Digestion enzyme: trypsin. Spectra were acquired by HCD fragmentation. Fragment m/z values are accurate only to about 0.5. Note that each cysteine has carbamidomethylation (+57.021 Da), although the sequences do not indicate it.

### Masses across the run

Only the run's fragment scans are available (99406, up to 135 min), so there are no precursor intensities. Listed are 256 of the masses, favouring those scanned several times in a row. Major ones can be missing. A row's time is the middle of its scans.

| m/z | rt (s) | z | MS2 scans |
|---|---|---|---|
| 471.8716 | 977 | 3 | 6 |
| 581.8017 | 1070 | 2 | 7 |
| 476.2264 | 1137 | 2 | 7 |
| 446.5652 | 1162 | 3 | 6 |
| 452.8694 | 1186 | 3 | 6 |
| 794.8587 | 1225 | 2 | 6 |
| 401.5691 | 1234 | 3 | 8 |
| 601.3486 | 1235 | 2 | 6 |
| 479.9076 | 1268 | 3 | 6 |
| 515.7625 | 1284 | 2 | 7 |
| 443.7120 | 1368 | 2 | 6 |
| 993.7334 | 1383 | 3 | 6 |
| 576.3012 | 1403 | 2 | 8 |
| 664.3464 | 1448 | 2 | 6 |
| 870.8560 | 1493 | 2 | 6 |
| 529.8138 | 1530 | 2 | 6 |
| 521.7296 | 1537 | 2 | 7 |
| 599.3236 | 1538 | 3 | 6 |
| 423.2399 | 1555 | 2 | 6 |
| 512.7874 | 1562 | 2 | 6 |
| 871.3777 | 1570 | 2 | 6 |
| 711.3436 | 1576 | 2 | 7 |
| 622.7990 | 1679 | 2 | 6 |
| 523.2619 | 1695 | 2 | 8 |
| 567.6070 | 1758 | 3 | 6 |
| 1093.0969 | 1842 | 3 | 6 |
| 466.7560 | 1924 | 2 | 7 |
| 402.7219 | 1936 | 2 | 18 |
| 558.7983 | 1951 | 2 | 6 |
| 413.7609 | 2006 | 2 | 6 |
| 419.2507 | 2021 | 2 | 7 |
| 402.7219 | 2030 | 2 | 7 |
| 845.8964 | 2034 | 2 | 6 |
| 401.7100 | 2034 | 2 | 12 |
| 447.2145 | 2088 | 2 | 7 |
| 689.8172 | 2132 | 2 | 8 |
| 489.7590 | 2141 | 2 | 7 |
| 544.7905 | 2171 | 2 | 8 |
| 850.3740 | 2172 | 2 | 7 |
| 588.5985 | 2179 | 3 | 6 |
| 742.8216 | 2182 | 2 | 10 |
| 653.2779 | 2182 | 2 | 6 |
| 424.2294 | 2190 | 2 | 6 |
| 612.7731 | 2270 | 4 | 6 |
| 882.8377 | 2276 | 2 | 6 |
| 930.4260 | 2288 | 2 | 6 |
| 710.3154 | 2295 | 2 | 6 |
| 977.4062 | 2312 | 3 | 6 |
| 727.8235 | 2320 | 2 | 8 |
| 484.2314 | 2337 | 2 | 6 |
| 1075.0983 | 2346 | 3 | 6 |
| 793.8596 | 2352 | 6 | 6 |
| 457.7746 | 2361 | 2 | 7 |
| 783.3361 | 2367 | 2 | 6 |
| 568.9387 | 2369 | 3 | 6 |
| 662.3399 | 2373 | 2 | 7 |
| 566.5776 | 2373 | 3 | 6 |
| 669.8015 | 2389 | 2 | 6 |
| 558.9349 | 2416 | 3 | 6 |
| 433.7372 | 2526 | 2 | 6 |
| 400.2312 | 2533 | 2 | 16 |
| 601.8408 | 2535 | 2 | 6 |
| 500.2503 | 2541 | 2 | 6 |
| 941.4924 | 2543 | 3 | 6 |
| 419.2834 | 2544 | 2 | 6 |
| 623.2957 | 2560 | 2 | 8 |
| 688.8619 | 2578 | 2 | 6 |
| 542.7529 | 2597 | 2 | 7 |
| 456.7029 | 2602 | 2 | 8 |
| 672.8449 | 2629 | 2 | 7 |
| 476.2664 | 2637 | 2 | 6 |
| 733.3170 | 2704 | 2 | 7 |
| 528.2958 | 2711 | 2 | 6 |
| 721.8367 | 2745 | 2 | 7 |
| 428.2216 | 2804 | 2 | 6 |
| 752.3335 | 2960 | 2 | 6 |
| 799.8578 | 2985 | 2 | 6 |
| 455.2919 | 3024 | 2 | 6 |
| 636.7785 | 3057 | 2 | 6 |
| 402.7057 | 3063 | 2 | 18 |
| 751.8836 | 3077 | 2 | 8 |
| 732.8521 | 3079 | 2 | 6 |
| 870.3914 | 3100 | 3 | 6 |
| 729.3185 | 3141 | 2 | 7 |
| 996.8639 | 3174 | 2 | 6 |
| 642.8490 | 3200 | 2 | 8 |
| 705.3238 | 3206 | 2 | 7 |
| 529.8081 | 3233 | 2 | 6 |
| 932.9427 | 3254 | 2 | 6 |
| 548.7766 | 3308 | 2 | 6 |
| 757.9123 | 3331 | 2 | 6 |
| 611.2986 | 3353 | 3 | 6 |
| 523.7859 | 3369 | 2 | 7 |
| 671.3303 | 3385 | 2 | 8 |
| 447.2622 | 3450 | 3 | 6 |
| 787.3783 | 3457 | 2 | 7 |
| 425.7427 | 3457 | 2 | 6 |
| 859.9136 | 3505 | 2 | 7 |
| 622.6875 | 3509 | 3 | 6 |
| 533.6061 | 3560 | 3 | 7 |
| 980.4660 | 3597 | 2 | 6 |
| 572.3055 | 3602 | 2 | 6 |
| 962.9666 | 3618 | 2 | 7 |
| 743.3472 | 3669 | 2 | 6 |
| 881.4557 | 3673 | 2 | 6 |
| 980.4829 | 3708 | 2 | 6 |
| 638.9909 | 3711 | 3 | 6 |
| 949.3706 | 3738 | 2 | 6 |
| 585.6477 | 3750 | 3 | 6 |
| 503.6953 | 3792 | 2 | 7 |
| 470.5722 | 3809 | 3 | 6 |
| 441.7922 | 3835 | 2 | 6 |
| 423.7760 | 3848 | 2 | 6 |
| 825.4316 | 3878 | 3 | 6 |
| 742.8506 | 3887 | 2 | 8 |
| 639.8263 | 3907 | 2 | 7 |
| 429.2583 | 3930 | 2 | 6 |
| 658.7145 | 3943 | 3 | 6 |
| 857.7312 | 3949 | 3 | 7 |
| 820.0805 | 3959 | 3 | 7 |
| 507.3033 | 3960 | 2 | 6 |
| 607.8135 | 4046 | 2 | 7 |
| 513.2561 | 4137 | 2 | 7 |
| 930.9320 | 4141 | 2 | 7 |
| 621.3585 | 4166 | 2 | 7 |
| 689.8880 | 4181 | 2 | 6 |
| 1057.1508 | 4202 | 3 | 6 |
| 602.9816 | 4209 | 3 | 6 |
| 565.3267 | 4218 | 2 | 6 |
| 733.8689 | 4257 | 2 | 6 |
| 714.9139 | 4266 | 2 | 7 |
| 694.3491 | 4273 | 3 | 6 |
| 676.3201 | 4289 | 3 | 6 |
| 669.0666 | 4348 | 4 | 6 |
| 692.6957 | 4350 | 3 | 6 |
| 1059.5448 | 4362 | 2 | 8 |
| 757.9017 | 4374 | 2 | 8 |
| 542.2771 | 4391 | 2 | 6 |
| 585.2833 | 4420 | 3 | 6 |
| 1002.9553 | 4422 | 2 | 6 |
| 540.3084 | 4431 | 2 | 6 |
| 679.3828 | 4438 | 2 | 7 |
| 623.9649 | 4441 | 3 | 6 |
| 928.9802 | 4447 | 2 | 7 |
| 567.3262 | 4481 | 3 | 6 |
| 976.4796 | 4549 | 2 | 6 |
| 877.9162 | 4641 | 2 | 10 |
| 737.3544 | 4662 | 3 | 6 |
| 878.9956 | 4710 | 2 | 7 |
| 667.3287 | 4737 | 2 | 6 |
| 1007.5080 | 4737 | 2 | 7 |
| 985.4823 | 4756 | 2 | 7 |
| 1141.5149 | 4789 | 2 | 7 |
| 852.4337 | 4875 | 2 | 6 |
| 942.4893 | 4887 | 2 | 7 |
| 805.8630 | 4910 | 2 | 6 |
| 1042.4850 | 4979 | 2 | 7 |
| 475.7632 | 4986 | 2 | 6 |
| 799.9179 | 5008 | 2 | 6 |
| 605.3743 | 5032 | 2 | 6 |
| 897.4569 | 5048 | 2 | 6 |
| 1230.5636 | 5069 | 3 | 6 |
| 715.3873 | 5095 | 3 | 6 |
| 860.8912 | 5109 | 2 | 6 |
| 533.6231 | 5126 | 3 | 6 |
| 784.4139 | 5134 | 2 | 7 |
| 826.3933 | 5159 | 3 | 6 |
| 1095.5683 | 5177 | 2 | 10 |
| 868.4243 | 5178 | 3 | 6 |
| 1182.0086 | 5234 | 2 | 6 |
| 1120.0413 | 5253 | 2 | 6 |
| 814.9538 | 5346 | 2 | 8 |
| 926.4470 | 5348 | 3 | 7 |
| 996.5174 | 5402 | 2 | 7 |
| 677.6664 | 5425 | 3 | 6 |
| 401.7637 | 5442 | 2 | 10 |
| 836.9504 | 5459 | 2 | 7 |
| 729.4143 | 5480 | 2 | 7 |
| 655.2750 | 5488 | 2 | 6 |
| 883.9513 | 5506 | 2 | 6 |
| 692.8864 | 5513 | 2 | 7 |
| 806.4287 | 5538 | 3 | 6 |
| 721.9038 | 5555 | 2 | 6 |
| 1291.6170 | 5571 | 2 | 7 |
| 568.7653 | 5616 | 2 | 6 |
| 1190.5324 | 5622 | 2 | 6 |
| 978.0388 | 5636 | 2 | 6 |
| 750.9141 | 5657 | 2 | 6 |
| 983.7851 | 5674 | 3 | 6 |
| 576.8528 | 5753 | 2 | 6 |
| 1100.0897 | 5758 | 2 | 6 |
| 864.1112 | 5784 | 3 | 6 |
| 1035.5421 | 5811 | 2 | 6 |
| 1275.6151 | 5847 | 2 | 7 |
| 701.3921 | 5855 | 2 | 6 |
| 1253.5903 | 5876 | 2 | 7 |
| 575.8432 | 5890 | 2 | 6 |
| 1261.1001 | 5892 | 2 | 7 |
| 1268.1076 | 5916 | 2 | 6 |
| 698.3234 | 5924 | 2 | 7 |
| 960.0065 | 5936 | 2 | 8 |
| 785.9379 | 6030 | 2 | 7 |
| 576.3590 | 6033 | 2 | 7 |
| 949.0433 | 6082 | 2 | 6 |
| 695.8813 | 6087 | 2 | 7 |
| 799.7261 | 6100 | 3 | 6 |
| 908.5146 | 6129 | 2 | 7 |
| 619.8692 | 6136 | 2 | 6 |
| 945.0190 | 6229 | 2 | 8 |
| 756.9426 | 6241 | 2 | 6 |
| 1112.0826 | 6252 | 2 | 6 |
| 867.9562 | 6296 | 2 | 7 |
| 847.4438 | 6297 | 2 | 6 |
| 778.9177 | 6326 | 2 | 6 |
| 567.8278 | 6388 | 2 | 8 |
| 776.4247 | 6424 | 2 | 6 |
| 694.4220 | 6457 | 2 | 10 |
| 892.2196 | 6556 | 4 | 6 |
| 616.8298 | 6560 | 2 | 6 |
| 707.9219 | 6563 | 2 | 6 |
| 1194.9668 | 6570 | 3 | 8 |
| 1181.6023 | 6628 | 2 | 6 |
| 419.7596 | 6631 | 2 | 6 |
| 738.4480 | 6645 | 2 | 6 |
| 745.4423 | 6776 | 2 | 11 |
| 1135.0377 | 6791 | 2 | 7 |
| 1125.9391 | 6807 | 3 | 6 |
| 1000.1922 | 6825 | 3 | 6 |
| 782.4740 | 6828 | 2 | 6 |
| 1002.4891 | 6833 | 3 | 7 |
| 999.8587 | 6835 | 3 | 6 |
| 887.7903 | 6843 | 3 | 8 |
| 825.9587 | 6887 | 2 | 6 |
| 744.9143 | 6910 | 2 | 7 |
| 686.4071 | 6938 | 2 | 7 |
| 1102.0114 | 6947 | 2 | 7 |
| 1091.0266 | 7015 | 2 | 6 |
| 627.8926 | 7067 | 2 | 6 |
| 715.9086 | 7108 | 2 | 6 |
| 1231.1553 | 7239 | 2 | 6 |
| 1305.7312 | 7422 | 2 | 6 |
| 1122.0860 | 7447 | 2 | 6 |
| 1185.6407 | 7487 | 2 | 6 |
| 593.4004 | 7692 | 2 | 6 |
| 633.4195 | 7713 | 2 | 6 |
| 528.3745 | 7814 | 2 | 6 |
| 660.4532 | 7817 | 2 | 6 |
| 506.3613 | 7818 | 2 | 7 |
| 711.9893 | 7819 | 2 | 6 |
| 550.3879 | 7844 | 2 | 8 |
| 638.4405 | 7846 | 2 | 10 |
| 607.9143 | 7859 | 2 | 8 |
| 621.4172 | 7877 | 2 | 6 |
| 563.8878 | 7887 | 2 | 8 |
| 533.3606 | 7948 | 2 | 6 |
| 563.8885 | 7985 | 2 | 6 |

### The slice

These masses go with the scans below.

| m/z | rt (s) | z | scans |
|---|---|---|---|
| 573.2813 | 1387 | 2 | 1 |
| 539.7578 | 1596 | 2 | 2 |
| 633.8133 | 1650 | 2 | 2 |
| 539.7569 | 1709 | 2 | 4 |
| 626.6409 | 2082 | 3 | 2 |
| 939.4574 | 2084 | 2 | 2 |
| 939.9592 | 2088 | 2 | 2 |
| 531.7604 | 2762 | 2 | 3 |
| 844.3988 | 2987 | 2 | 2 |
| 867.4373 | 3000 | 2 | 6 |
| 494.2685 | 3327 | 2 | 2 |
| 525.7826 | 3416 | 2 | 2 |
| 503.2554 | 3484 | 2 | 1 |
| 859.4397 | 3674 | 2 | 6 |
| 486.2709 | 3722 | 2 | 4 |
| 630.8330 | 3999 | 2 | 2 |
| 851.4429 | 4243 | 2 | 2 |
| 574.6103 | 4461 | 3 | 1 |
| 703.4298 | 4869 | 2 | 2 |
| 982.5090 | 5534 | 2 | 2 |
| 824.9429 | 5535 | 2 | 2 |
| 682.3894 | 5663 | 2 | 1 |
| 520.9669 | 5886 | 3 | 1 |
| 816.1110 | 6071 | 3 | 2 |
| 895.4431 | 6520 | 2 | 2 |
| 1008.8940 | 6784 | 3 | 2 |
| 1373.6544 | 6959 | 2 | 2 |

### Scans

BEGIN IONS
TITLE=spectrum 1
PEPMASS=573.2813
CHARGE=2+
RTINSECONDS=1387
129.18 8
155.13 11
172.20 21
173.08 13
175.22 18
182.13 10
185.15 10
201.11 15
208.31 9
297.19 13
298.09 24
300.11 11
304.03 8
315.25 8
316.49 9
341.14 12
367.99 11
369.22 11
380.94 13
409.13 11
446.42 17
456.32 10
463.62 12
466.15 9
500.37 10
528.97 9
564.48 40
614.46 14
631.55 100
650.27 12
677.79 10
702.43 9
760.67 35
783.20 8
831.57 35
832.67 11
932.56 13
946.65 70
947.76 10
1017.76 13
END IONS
Assignment: QADAEGQSLAR
Probability: 99%
Fragment assignments:
* 172.20 = a(2)
* 175.22 = y(1)
* 297.19 = b(3)-H2O
* 315.25 = b(3)
* 316.49 = y(6)²⁺
* 380.94 = y(7)²⁺
* 446.42 = y(4)
* 564.48 = prec-H2O²⁺
* 614.46 = y(6)-NH3
* 631.55 = y(6)
* 760.67 = y(7)
* 831.57 = y(8)
* 832.67 = y(8)+i
* 946.65 = y(9)
* 947.76 = y(9)+i
* 1017.76 = y(10)

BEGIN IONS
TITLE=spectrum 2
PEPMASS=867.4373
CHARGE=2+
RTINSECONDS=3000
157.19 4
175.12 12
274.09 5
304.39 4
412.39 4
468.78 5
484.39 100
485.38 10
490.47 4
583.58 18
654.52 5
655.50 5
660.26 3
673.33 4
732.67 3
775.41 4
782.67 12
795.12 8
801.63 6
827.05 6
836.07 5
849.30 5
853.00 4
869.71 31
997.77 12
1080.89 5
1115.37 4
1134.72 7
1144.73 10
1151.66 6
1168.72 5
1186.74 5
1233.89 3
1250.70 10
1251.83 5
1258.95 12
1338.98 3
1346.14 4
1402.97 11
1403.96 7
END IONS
Assignment: ALM(+15.99)GSNM(+15.99)QSQAVPLVR
Probability: 99%
Fragment assignments:
* 175.12 = y(1)
* 304.39 = a(3)
* 484.39 = y(4)
* 485.38 = y(4)+i
* 490.47 = y(9)-H2O²⁺
* 583.58 = y(5)
* 654.52 = y(6)
* 782.67 = y(7)
* 869.71 = y(8)
* 997.77 = y(9)
* 1134.72 = b(11)-NH3
* 1144.73 = y(10)
* 1151.66 = b(11)
* 1250.70 = b(12)
* 1251.83 = b(12)+i
* 1258.95 = y(11)
* 1402.97 = y(13)
* 1403.96 = y(13)+i

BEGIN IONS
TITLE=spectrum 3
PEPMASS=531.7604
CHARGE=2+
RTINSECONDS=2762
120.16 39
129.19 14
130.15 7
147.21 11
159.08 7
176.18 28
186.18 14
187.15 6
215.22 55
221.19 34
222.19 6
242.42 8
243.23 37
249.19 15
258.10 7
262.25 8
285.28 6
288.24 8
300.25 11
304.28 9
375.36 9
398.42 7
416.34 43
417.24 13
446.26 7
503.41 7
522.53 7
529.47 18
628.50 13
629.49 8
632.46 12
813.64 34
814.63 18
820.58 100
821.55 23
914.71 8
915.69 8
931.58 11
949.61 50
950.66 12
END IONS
Assignment: IEGMEQLDK
Probability: 99%
Fragment assignments:
* 129.19 = y(1)-H2O
* 147.21 = y(1)
* 215.22 = a(2)
* 243.23 = b(2)
* 262.25 = y(2)
* 300.25 = b(3)
* 375.36 = y(3)
* 503.41 = y(4)
* 632.46 = y(5)
* 820.58 = y(7)
* 821.55 = y(7)+i
* 931.58 = y(8)-H2O
* 949.61 = y(8)
* 950.66 = y(8)+i

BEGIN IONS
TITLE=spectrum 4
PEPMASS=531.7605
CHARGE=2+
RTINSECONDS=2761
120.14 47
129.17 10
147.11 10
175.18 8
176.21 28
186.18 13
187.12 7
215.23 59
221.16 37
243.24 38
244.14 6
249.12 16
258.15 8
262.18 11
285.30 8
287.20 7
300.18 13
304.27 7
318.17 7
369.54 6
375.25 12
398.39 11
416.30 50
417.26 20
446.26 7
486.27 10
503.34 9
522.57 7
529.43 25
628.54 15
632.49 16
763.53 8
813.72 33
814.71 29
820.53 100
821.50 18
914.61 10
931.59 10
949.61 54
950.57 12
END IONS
Same precursor as scan 3 and at about the same time. Recurring here: scan 3's b(3), y(1), y(2), y(3), y(4), y(5), y(7) and y(8).
Assignment: IEGMEQLDK
Probability: 99%
Fragment assignments:
* 129.17 = y(1)-H2O
* 147.11 = y(1)
* 215.23 = a(2)
* 243.24 = b(2)
* 262.18 = y(2)
* 300.18 = b(3)
* 375.25 = y(3)
* 486.27 = y(4)-NH3
* 503.34 = y(4)
* 632.49 = y(5)
* 763.53 = y(6)
* 820.53 = y(7)
* 821.50 = y(7)+i
* 949.61 = y(8)
* 950.57 = y(8)+i

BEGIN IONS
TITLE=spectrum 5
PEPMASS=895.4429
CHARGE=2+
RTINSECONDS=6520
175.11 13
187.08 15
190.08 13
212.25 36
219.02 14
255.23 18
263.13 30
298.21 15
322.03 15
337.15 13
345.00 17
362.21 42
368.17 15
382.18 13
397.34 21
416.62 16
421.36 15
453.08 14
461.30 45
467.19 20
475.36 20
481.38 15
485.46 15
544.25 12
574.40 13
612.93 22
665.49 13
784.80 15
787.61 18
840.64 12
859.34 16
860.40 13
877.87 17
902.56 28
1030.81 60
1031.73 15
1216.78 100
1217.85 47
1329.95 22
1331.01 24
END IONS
Assignment: VDM(+15.99)VIWQDLAEEVAR
Probability: 99%
Fragment assignments:
* 175.11 = y(1)
* 187.08 = a(2)
* 362.21 = b(3)
* 461.30 = b(4)
* 574.40 = b(5)
* 665.49 = y(11)²⁺
* 787.61 = y(7)
* 902.56 = y(8)
* 1030.81 = y(9)
* 1031.73 = y(9)+i
* 1216.78 = y(10)
* 1217.85 = y(10)+i
* 1329.95 = y(11)

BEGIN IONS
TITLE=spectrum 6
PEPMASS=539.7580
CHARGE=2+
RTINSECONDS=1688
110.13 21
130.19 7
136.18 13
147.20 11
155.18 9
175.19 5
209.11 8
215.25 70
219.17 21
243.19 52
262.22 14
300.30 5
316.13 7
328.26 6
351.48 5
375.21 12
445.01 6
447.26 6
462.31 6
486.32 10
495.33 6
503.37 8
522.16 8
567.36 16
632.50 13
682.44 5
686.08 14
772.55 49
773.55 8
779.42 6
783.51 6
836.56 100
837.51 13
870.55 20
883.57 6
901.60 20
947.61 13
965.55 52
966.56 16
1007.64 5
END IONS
Against scan 4, the neutral mass is about 16.00 Da heavier. Recurring here: that scan's b(2), b(3), y(1), y(2), y(3), y(4) and y(5). Moved by the same mass: scan 4's y(6) to 779.42, y(7) to 836.56, y(8) to 965.55.
Assignment: IEGM(+15.99)EQLDK
Probability: 99%
Fragment assignments:
* 130.19 = y(1)-NH3
* 147.20 = y(1)
* 215.25 = a(2)
* 243.19 = b(2)
* 262.22 = y(2)
* 300.30 = b(3)
* 375.21 = y(3)
* 447.26 = b(4)
* 486.32 = y(4)-NH3
* 503.37 = y(4)
* 632.50 = y(5)
* 779.42 = y(6)
* 836.56 = y(7)
* 837.51 = y(7)+i
* 965.55 = y(8)
* 966.56 = y(8)+i

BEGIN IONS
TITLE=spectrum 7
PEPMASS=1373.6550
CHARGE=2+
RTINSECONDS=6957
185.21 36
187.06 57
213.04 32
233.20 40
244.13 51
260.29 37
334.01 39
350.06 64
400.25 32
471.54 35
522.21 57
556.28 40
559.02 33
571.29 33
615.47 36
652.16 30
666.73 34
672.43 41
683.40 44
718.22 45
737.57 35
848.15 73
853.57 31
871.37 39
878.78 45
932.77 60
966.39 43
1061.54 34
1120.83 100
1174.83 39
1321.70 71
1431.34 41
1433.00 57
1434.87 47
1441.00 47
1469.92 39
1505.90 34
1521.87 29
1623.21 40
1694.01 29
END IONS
Assignment: EQTYEGYGPGGTAIFIETLTDNVNR as its M+1 isotope
Probability: 90%
Fragment assignments:
* 522.21 = b(4)
* 718.22 = y(6)
* 871.37 = b(7)
* 1061.54 = y(9)
* 1174.83 = y(10)
* 1321.70 = y(11)
* 1434.87 = y(12)
* 1505.90 = y(13)

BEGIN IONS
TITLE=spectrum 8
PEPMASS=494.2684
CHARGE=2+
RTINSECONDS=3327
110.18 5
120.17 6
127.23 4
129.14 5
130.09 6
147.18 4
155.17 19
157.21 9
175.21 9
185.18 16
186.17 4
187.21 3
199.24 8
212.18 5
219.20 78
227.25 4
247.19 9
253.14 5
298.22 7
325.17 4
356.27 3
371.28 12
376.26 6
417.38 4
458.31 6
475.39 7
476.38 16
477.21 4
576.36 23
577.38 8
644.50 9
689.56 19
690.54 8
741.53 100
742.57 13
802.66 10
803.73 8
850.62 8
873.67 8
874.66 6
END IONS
Assignment: M(+15.99)VPNLLER
Probability: 99%
Fragment assignments:
* 120.17 = a(1)
* 157.21 = y(1)-H2O
* 175.21 = y(1)
* 219.20 = a(2)
* 247.19 = b(2)
* 371.28 = y(6)²⁺
* 417.38 = y(3)
* 458.31 = b(4)
* 644.50 = y(5)
* 741.53 = y(6)
* 742.57 = y(6)+i

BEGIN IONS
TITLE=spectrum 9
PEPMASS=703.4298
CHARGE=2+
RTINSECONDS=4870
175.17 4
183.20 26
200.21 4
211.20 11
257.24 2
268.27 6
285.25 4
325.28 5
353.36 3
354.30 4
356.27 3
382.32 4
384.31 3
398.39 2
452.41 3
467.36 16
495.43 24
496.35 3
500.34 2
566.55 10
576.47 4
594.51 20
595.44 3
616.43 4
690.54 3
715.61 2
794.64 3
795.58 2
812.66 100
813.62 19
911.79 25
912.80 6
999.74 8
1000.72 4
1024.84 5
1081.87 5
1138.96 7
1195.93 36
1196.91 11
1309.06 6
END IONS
Assignment: PLGGGLVPVGATIVR
Probability: 99%
Fragment assignments:
* 175.17 = y(1)
* 183.20 = a(2)
* 211.20 = b(2)
* 257.24 = y(2)-NH3
* 268.27 = b(3)
* 325.28 = b(4)
* 354.30 = a(5)
* 382.32 = b(5)
* 467.36 = a(6)
* 495.43 = b(6)
* 496.35 = b(6)+i
* 566.55 = a(7)
* 576.47 = b(7)-H2O
* 594.51 = b(7)
* 595.44 = b(7)+i
* 616.43 = y(6)
* 715.61 = y(7)
* 794.64 = y(8)-H2O
* 812.66 = y(8)
* 813.62 = y(8)+i
* 911.79 = y(9)
* 912.80 = y(9)+i
* 1024.84 = y(10)
* 1081.87 = y(11)
* 1138.96 = y(12)
* 1195.93 = y(13)
* 1196.91 = y(13)+i
* 1309.06 = y(14)

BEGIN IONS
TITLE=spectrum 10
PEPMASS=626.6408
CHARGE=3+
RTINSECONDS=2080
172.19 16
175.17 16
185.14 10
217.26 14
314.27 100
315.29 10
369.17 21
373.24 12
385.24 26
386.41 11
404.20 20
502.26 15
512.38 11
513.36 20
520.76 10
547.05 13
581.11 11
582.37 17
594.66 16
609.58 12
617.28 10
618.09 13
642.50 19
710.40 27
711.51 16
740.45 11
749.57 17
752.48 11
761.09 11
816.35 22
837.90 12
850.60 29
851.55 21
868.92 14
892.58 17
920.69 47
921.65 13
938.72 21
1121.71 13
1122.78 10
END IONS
Assignment: AASQGNLDTGLTTEDKEK
Probability: 90%
Fragment assignments:
* 404.20 = y(3)
* 512.38 = b(6)-NH3
* 642.50 = b(7)
* 740.45 = b(8)-NH3
* 749.57 = y(6)
* 761.09 = y(14)²⁺
* 850.60 = y(7)
* 1121.71 = y(10)
* 1122.78 = y(10)+i

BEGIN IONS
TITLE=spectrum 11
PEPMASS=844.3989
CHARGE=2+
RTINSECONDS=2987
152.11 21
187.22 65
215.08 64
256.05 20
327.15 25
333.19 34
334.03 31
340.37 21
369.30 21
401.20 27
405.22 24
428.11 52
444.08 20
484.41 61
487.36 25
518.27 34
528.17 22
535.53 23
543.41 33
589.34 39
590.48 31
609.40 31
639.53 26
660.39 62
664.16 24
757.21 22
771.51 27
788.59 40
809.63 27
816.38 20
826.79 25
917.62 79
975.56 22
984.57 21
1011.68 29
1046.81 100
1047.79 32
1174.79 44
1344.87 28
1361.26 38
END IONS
Assignment: DVLDAQEEQAAGQSAR
Probability: 99%
Fragment assignments:
* 187.22 = a(2)
* 215.08 = b(2)
* 333.19 = y(3)
* 518.27 = y(5)
* 589.34 = y(6)
* 660.39 = y(7)
* 771.51 = b(7)
* 788.59 = y(8)
* 917.62 = y(9)
* 1011.68 = b(9)-NH3
* 1046.81 = y(10)
* 1047.79 = y(10)+i
* 1174.79 = y(11)

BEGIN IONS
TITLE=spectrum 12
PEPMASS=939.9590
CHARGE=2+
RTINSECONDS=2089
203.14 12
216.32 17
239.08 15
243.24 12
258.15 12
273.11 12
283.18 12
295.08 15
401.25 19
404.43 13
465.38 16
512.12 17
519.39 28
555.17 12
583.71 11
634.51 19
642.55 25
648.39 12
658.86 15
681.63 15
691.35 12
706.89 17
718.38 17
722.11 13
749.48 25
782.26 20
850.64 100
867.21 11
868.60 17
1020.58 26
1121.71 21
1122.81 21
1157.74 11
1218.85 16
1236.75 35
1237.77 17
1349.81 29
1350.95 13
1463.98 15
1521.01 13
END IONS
Assignment: AASQGNLDTGLTTEDKEK as its M+1 isotope
Probability: 99%
Fragment assignments:
* 404.43 = y(3)
* 519.39 = y(4)
* 642.55 = b(7)
* 648.39 = y(5)
* 749.48 = y(6)
* 850.64 = y(7)
* 868.60 = y(16)²⁺
* 1020.58 = y(9)
* 1121.71 = y(10)
* 1236.75 = y(11)
* 1237.77 = y(11)+i
* 1349.81 = y(12)
* 1350.95 = y(12)+i
* 1463.98 = y(13)
* 1521.01 = y(14)

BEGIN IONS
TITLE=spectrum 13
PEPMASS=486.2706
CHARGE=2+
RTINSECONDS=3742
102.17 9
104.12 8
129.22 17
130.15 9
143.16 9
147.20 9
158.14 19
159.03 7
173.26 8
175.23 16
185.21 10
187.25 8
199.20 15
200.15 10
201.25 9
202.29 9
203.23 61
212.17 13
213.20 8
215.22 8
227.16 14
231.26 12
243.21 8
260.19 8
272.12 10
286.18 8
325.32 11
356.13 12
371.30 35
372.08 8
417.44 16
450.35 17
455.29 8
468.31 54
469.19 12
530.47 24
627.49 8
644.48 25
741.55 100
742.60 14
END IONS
Against scan 8, the neutral mass is about 16.00 Da lighter. Recurring here: that scan's y(1), y(3), y(5), y(6) and y(6)²⁺. Shifted by that mass: scan 8's b(2) to 231.26.
Assignment: MVPNLLER
Probability: 98%
Fragment assignments:
* 175.23 = y(1)
* 203.23 = a(2)
* 231.26 = b(2)
* 371.30 = y(6)²⁺
* 417.44 = y(3)
* 530.47 = y(4)
* 627.49 = y(5)-NH3
* 644.48 = y(5)
* 741.55 = y(6)
* 742.60 = y(6)+i

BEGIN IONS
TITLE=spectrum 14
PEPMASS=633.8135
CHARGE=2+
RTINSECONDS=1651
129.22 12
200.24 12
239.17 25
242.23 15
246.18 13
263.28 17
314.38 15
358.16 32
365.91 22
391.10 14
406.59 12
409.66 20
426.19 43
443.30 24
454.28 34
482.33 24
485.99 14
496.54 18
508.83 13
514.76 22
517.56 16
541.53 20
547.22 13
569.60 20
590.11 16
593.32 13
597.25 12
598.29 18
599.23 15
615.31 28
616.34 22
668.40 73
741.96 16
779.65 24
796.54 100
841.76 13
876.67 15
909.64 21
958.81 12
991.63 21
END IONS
Assignment: AGDNIQADVHAR
Probability: 99%
Fragment assignments:
* 129.22 = b(2)
* 246.18 = y(2)
* 358.16 = b(4)
* 443.30 = a(5)
* 454.28 = b(5)-NH3
* 482.33 = y(4)
* 597.25 = y(5)
* 598.29 = y(11)²⁺
* 668.40 = y(6)
* 796.54 = y(7)
* 909.64 = y(8)

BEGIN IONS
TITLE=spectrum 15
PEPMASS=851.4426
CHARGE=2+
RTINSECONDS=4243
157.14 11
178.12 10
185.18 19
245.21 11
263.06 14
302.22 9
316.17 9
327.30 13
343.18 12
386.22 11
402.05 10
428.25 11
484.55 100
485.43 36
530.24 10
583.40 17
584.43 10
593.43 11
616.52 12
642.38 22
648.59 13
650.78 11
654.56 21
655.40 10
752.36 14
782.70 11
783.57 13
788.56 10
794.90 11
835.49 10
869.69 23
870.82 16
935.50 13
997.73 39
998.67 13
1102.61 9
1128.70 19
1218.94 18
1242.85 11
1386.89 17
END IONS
Against scan 2, the neutral mass is about 31.99 Da lighter. Shared peaks include scan 2's y(4), y(5), y(6), y(7), y(8) and y(9). Shifted by that mass: that scan's b(12) to 1218.94.
Assignment: ALMGSNMQSQAVPLVR
Probability: 99%
Fragment assignments:
* 157.14 = a(2) or y(1)-H2O
* 185.18 = b(2)
* 316.17 = b(3)
* 484.55 = y(4)
* 485.43 = y(4)+i
* 583.40 = y(5)
* 654.56 = y(6)
* 655.40 = y(6)+i
* 782.70 = y(7)
* 869.69 = y(8)
* 870.82 = y(8)+i
* 997.73 = y(9)
* 998.67 = y(9)+i
* 1102.61 = b(11)-NH3
* 1128.70 = y(10)
* 1218.94 = b(12)
* 1242.85 = y(11)
* 1386.89 = y(13)

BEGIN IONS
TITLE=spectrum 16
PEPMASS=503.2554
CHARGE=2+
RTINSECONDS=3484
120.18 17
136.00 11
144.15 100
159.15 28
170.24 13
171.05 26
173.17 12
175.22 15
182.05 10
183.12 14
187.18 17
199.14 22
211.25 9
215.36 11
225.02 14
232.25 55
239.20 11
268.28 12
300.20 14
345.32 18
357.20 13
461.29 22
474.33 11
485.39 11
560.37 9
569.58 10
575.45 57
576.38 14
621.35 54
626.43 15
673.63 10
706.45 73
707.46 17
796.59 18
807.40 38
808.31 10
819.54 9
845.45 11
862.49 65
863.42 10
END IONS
Assignment: DAIMTEIGR
Probability: 99%
Fragment assignments:
* 159.15 = a(2)
* 175.22 = y(1)
* 187.18 = b(2)
* 232.25 = y(2)
* 300.20 = b(3)
* 345.32 = y(3)
* 474.33 = y(4)
* 575.45 = y(5)
* 576.38 = y(5)+i
* 706.45 = y(6)
* 707.46 = y(6)+i
* 819.54 = y(7)

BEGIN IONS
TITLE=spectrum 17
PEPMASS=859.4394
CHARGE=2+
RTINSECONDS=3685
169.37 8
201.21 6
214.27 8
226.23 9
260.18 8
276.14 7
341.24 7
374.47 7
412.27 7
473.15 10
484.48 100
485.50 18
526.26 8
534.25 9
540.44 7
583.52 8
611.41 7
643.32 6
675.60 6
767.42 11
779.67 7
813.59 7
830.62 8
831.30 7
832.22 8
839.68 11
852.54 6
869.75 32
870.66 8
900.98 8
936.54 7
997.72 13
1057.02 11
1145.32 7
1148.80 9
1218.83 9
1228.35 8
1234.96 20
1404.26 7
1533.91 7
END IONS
Relative to scan 2, the neutral mass is about 16.00 Da lighter. Shared peaks include that scan's y(4), y(5), y(8) and y(9).
Assignment: ALM(+15.99)GSNMQSQAVPLVR
Probability: 50%
Other candidates: ALMGSNM(+15.99)QSQAVPLVR (prob. 40%)
Fragment assignments, taking the likeliest candidate:
* 484.48 = y(4)
* 485.50 = y(4)+i
* 583.52 = y(5)
* 767.42 = y(14)²⁺
* 852.54 = y(8)-NH3
* 869.75 = y(8)
* 870.66 = y(8)+i
* 936.54 = b(9)
* 997.72 = y(9)
* 1533.91 = y(14)

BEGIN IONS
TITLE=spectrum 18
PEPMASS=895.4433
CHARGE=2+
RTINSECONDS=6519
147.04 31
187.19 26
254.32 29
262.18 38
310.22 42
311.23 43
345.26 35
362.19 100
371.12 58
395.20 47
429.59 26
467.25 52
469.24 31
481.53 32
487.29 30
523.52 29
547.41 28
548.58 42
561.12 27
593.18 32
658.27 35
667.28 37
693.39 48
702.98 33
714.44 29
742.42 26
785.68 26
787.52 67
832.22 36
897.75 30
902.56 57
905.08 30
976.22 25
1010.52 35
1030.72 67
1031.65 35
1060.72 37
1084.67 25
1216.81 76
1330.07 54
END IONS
The same precursor as scan 5 and at about the same time. Recurring here: scan 5's b(3), y(7), y(8), y(9), y(10) and y(11).
Assignment: VDM(+15.99)VIWQDLAEEVAR
Probability: 99%
Fragment assignments:
* 187.19 = a(2)
* 345.26 = y(3)
* 362.19 = b(3)
* 742.42 = b(6)-H2O
* 787.52 = y(7)
* 902.56 = y(8)
* 1030.72 = y(9)
* 1031.65 = y(9)+i
* 1216.81 = y(10)
* 1330.07 = y(11)

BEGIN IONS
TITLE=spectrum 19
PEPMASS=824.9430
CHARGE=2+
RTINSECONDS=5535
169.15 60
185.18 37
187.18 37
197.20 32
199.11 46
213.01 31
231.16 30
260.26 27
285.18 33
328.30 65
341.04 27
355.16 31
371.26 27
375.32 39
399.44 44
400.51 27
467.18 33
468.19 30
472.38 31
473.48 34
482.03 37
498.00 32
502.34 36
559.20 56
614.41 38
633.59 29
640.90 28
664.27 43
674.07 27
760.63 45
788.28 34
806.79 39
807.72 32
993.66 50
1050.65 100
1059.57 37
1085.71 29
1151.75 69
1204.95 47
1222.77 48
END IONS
Assignment: VLDVATGTGDFAIELK
Probability: 99%
Fragment assignments:
* 185.18 = a(2)
* 260.26 = y(2)
* 328.30 = b(3)
* 371.26 = y(3)-H2O
* 502.34 = y(4)
* 993.66 = y(9)
* 1050.65 = y(10)
* 1151.75 = y(11)
* 1222.77 = y(12)

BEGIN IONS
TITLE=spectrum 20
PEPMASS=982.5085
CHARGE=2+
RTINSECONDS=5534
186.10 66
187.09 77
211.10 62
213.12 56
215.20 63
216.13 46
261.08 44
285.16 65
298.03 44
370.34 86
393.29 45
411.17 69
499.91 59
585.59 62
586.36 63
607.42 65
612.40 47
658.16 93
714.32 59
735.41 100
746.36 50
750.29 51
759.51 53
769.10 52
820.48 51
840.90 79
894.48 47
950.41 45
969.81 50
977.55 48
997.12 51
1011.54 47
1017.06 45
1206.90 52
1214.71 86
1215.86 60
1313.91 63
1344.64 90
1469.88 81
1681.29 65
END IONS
Assignment: GQVPIVGVGGVFSAEDAYAK
Probability: 90%
Fragment assignments:
* 186.10 = b(2)
* 285.16 = b(3)
* 735.41 = y(15)²⁺
* 840.90 = y(17)²⁺
* 1214.71 = y(12)
* 1215.86 = y(12)+i
* 1313.91 = y(13)
* 1469.88 = y(15)

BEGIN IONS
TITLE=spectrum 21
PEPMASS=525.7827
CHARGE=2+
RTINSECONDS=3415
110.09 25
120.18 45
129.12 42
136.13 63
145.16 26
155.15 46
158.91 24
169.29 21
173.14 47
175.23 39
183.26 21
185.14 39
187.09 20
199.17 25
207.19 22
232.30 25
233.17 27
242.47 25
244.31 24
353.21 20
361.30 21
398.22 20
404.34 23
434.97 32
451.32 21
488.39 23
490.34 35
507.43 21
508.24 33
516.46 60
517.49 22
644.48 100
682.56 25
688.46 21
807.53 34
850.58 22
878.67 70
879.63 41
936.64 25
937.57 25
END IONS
Assignment: ATAYQLLDR
Probability: 99%
Fragment assignments:
* 136.13 = imm. Y
* 145.16 = a(2)
* 155.15 = b(2)-H2O
* 173.14 = b(2)
* 175.23 = y(1)
* 244.31 = b(3)
* 404.34 = y(6)²⁺
* 490.34 = y(8)²⁺
* 516.46 = y(4)
* 517.49 = y(4)+i
* 644.48 = y(5)
* 807.53 = y(6)
* 878.67 = y(7)
* 879.63 = y(7)+i

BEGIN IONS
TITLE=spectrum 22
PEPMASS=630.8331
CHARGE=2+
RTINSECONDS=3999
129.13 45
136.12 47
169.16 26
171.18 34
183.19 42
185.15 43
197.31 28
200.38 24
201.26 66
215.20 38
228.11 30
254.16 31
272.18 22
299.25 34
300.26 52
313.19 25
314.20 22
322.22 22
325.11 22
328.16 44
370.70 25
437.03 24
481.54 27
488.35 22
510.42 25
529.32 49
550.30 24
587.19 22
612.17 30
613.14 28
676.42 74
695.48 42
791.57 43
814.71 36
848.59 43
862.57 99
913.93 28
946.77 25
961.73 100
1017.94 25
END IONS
Assignment: EAVVADFPGVTR
Probability: 99%
Fragment assignments:
* 183.19 = b(2)-H2O
* 201.26 = b(2)
* 272.18 = a(3)
* 300.26 = b(3)
* 481.54 = y(9)²⁺
* 529.32 = y(5)
* 676.42 = y(6)
* 791.57 = y(7)
* 862.57 = y(8)
* 961.73 = y(9)

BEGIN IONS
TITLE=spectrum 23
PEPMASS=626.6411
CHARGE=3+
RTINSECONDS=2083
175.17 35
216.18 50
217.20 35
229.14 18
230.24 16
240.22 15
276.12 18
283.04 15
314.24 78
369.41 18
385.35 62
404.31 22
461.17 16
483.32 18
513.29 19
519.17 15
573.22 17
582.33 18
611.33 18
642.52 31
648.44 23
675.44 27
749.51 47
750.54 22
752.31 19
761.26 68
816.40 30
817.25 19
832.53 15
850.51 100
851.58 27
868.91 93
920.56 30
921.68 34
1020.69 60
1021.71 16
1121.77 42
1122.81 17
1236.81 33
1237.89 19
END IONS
Same precursor as scan 10 and at about the same time. Shared peaks include scan 10's b(7), y(3), y(6), y(7), y(10) and y(14)²⁺.
Assignment: AASQGNLDTGLTTEDKEK
Probability: 99%
Fragment assignments:
* 404.31 = y(3)
* 642.52 = b(7)
* 648.44 = y(5)
* 675.44 = y(12)²⁺
* 749.51 = y(6)
* 750.54 = y(6)+i
* 761.26 = y(14)²⁺
* 832.53 = y(7)-H2O
* 850.51 = y(7)
* 851.58 = y(7)+i
* 868.91 = y(16)²⁺
* 1020.69 = y(9)
* 1021.71 = y(9)+i
* 1121.77 = y(10)
* 1122.81 = y(10)+i
* 1236.81 = y(11)
* 1237.89 = y(11)+i

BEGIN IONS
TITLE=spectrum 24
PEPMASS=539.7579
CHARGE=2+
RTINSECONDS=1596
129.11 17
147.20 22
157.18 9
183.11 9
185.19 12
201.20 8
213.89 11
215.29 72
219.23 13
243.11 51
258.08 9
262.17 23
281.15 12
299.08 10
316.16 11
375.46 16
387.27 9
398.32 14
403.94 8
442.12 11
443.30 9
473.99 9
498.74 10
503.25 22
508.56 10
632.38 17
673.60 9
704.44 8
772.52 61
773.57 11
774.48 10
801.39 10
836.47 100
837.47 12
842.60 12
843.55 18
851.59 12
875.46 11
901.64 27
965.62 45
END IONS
Same precursor as scan 6, but 2 min earlier. Shared peaks include that scan's b(2), y(1), y(2), y(3), y(4), y(5), y(7) and y(8).
Assignment: IEGM(+15.99)EQLDK
Probability: 99%
Fragment assignments:
* 129.11 = y(1)-H2O
* 147.20 = y(1)
* 215.29 = a(2)
* 243.11 = b(2)
* 262.17 = y(2)
* 375.46 = y(3)
* 503.25 = y(4)
* 632.38 = y(5)
* 704.44 = b(6)
* 836.47 = y(7)
* 837.47 = y(7)+i
* 965.62 = y(8)

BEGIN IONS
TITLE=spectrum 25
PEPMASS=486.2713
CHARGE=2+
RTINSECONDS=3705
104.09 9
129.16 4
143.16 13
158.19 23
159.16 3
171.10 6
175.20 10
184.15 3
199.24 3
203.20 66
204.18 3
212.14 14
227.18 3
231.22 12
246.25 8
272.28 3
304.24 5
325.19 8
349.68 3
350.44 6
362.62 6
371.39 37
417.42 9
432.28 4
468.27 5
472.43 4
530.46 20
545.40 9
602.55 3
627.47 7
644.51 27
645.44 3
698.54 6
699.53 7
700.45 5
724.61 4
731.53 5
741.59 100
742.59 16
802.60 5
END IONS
Same precursor as scan 13. Shared peaks include that scan's b(2), y(1), y(3), y(4), y(5), y(6) and y(6)²⁺.
Assignment: MVPNLLER
Probability: 99%
Fragment assignments:
* 158.19 = y(1)-NH3
* 175.20 = y(1)
* 203.20 = a(2)
* 231.22 = b(2)
* 304.24 = y(2)
* 371.39 = y(6)²⁺
* 417.42 = y(3)
* 530.46 = y(4)
* 627.47 = y(5)-NH3
* 644.51 = y(5)
* 645.44 = y(5)+i
* 741.59 = y(6)
* 742.59 = y(6)+i

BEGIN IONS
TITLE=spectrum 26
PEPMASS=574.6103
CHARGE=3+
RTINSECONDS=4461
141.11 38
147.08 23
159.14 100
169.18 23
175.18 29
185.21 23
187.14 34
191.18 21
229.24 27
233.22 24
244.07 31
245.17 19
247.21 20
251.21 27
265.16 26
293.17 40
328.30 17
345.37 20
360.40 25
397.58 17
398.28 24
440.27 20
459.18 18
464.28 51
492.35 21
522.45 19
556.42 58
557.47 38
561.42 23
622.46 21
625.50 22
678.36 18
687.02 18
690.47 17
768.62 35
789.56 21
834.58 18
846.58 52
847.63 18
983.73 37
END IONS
Assignment: GEYEFLHGPIDGPYK
Probability: 99%
Fragment assignments:
* 147.08 = y(1)
* 159.14 = a(2)
* 169.18 = b(2)-H2O
* 187.14 = b(2)
* 464.28 = y(4)
* 492.35 = y(9)²⁺
* 561.42 = y(5)-H2O
* 622.46 = y(11)²⁺
* 687.02 = y(12)²⁺
* 768.62 = y(13)²⁺
* 789.56 = y(7)
* 846.58 = y(8)
* 847.63 = y(8)+i
* 983.73 = y(9)

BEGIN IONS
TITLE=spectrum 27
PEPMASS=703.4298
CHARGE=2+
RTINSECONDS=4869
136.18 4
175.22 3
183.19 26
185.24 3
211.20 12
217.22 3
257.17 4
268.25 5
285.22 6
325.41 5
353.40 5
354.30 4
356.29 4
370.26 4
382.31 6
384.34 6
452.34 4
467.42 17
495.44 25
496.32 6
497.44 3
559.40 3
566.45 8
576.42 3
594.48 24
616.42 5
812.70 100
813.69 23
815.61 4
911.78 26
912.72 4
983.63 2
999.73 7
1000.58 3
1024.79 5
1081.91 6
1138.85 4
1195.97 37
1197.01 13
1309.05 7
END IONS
The same precursor as scan 9 and at about the same time. Shared peaks include that scan's y(6), y(8), y(9), y(10), y(11), y(12), y(13) and y(14).
Assignment: PLGGGLVPVGATIVR
Probability: 99%
Fragment assignments:
* 175.22 = y(1)
* 183.19 = a(2)
* 211.20 = b(2)
* 257.17 = y(2)-NH3
* 268.25 = b(3)
* 325.41 = b(4)
* 370.26 = y(3)-NH3
* 382.31 = b(5)
* 467.42 = a(6)
* 495.44 = b(6)
* 496.32 = b(6)+i
* 559.40 = y(5)
* 566.45 = a(7)
* 576.42 = b(7)-H2O
* 594.48 = b(7)
* 616.42 = y(6)
* 812.70 = y(8)
* 813.69 = y(8)+i
* 911.78 = y(9)
* 912.72 = y(9)+i
* 1024.79 = y(10)
* 1081.91 = y(11)
* 1138.85 = y(12)
* 1195.97 = y(13)
* 1197.01 = y(13)+i
* 1309.05 = y(14)

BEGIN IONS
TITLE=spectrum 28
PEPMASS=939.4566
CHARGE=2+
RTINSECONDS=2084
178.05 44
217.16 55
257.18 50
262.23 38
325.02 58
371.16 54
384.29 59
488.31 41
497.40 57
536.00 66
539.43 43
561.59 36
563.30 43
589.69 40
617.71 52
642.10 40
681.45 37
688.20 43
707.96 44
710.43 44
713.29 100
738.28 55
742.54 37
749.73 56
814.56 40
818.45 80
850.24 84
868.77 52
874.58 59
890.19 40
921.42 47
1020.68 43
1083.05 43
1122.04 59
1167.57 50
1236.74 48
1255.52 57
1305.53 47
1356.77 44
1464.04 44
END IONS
Same neutral mass as scan 23, in a different charge state and at about the same time. The peaks in common include scan 23's y(6), y(9), y(10), y(11) and y(16)²⁺.
Assignment: AASQGNLDTGLTTEDKEK
Probability: 90%
Fragment assignments:
* 561.59 = y(10)²⁺
* 749.73 = y(6)
* 868.77 = y(16)²⁺
* 1020.68 = y(9)
* 1122.04 = y(10)
* 1236.74 = y(11)
* 1464.04 = y(13)

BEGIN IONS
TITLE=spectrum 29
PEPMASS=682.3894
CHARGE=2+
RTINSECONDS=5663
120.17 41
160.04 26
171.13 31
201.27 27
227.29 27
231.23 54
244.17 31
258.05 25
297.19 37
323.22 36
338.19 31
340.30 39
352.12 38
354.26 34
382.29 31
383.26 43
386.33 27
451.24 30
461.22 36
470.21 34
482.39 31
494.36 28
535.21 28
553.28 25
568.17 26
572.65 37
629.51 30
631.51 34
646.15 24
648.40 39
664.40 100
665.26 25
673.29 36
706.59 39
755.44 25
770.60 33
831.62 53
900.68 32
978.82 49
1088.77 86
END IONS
Assignment: VSQAFTVFLPVR
Probability: 60%
Fragment assignments:
* 120.17 = imm. F
* 297.19 = b(3)-H2O
* 386.33 = b(4)
* 631.51 = y(5)
* 673.29 = prec-H2O²⁺
* 831.62 = y(7)
* 978.82 = y(8)

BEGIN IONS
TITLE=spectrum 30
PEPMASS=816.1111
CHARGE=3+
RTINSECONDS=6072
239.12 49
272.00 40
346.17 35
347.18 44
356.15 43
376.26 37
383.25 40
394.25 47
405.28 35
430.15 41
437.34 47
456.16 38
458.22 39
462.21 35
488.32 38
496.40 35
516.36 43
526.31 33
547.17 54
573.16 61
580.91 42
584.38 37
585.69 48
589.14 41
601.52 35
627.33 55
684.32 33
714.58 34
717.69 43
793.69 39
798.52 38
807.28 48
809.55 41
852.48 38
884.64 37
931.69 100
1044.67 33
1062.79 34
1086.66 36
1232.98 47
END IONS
Assignment: AKPEEFIQTGISTIDVQTSLIR
Probability: 90%
Fragment assignments:
* 488.32 = y(4)
* 717.69 = y(6)
* 931.69 = y(8)
* 1044.67 = y(9) or b(9)
* 1232.98 = y(11)

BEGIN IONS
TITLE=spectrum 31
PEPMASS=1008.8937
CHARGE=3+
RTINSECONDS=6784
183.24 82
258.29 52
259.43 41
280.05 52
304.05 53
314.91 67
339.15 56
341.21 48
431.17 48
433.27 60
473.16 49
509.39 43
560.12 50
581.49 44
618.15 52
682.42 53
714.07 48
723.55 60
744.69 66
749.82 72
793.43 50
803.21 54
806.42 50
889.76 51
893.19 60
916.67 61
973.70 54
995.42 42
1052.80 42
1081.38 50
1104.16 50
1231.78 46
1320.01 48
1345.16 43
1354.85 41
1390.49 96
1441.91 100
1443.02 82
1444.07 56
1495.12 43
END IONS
Assignment: no peptide assigned

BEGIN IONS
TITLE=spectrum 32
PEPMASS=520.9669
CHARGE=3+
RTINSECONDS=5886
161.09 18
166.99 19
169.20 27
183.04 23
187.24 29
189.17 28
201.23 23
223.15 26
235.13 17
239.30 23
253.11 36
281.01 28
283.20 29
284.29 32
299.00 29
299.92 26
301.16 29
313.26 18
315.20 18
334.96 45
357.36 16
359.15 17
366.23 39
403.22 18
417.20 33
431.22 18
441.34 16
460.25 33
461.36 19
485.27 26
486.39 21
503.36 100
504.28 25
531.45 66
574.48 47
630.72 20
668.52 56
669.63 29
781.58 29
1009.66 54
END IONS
Assignment: STLIHDILHATLAR
Probability: 99%
Fragment assignments:
* 161.09 = a(2)
* 189.17 = b(2)
* 284.29 = b(3)-H2O
* 299.00 = y(8)³⁺
* 460.25 = y(4)
* 531.45 = y(5)
* 630.72 = y(11)²⁺
* 668.52 = y(6)
* 669.63 = y(6)+i
* 781.58 = y(7)
* 1009.66 = y(9)

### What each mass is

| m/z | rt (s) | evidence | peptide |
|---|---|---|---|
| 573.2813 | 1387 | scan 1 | QADAEGQSLAR |
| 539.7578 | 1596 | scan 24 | IEGM(+15.99)EQLDK |
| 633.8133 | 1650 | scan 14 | AGDNIQADVHAR |
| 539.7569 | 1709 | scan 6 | IEGM(+15.99)EQLDK |
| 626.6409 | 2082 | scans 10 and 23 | AASQGNLDTGLTTEDKEK |
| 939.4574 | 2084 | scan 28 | AASQGNLDTGLTTEDKEK |
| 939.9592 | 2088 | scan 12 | AASQGNLDTGLTTEDKEK as its M+1 isotope |
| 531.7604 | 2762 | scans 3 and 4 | IEGMEQLDK |
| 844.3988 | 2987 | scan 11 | DVLDAQEEQAAGQSAR |
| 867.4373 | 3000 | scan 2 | ALM(+15.99)GSNM(+15.99)QSQAVPLVR |
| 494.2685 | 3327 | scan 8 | M(+15.99)VPNLLER |
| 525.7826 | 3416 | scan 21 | ATAYQLLDR |
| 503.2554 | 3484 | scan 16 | DAIMTEIGR |
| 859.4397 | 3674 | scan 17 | ALM(+15.99)GSNMQSQAVPLVR (site uncertain) |
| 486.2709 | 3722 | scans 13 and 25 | MVPNLLER |
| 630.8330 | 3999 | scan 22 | EAVVADFPGVTR |
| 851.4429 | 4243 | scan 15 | ALMGSNMQSQAVPLVR |
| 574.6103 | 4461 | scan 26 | GEYEFLHGPIDGPYK |
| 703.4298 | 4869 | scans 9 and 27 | PLGGGLVPVGATIVR |
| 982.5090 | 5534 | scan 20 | GQVPIVGVGGVFSAEDAYAK |
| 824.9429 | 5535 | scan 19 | VLDVATGTGDFAIELK |
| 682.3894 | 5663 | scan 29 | VSQAFTVFLPVR (uncertain) |
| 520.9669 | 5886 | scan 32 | STLIHDILHATLAR |
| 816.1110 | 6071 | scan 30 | AKPEEFIQTGISTIDVQTSLIR |
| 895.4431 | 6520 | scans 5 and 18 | VDM(+15.99)VIWQDLAEEVAR |
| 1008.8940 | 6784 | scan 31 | not assigned |
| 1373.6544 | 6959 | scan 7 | EQTYEGYGPGGTAIFIETLTDNVNR as its M+1 isotope |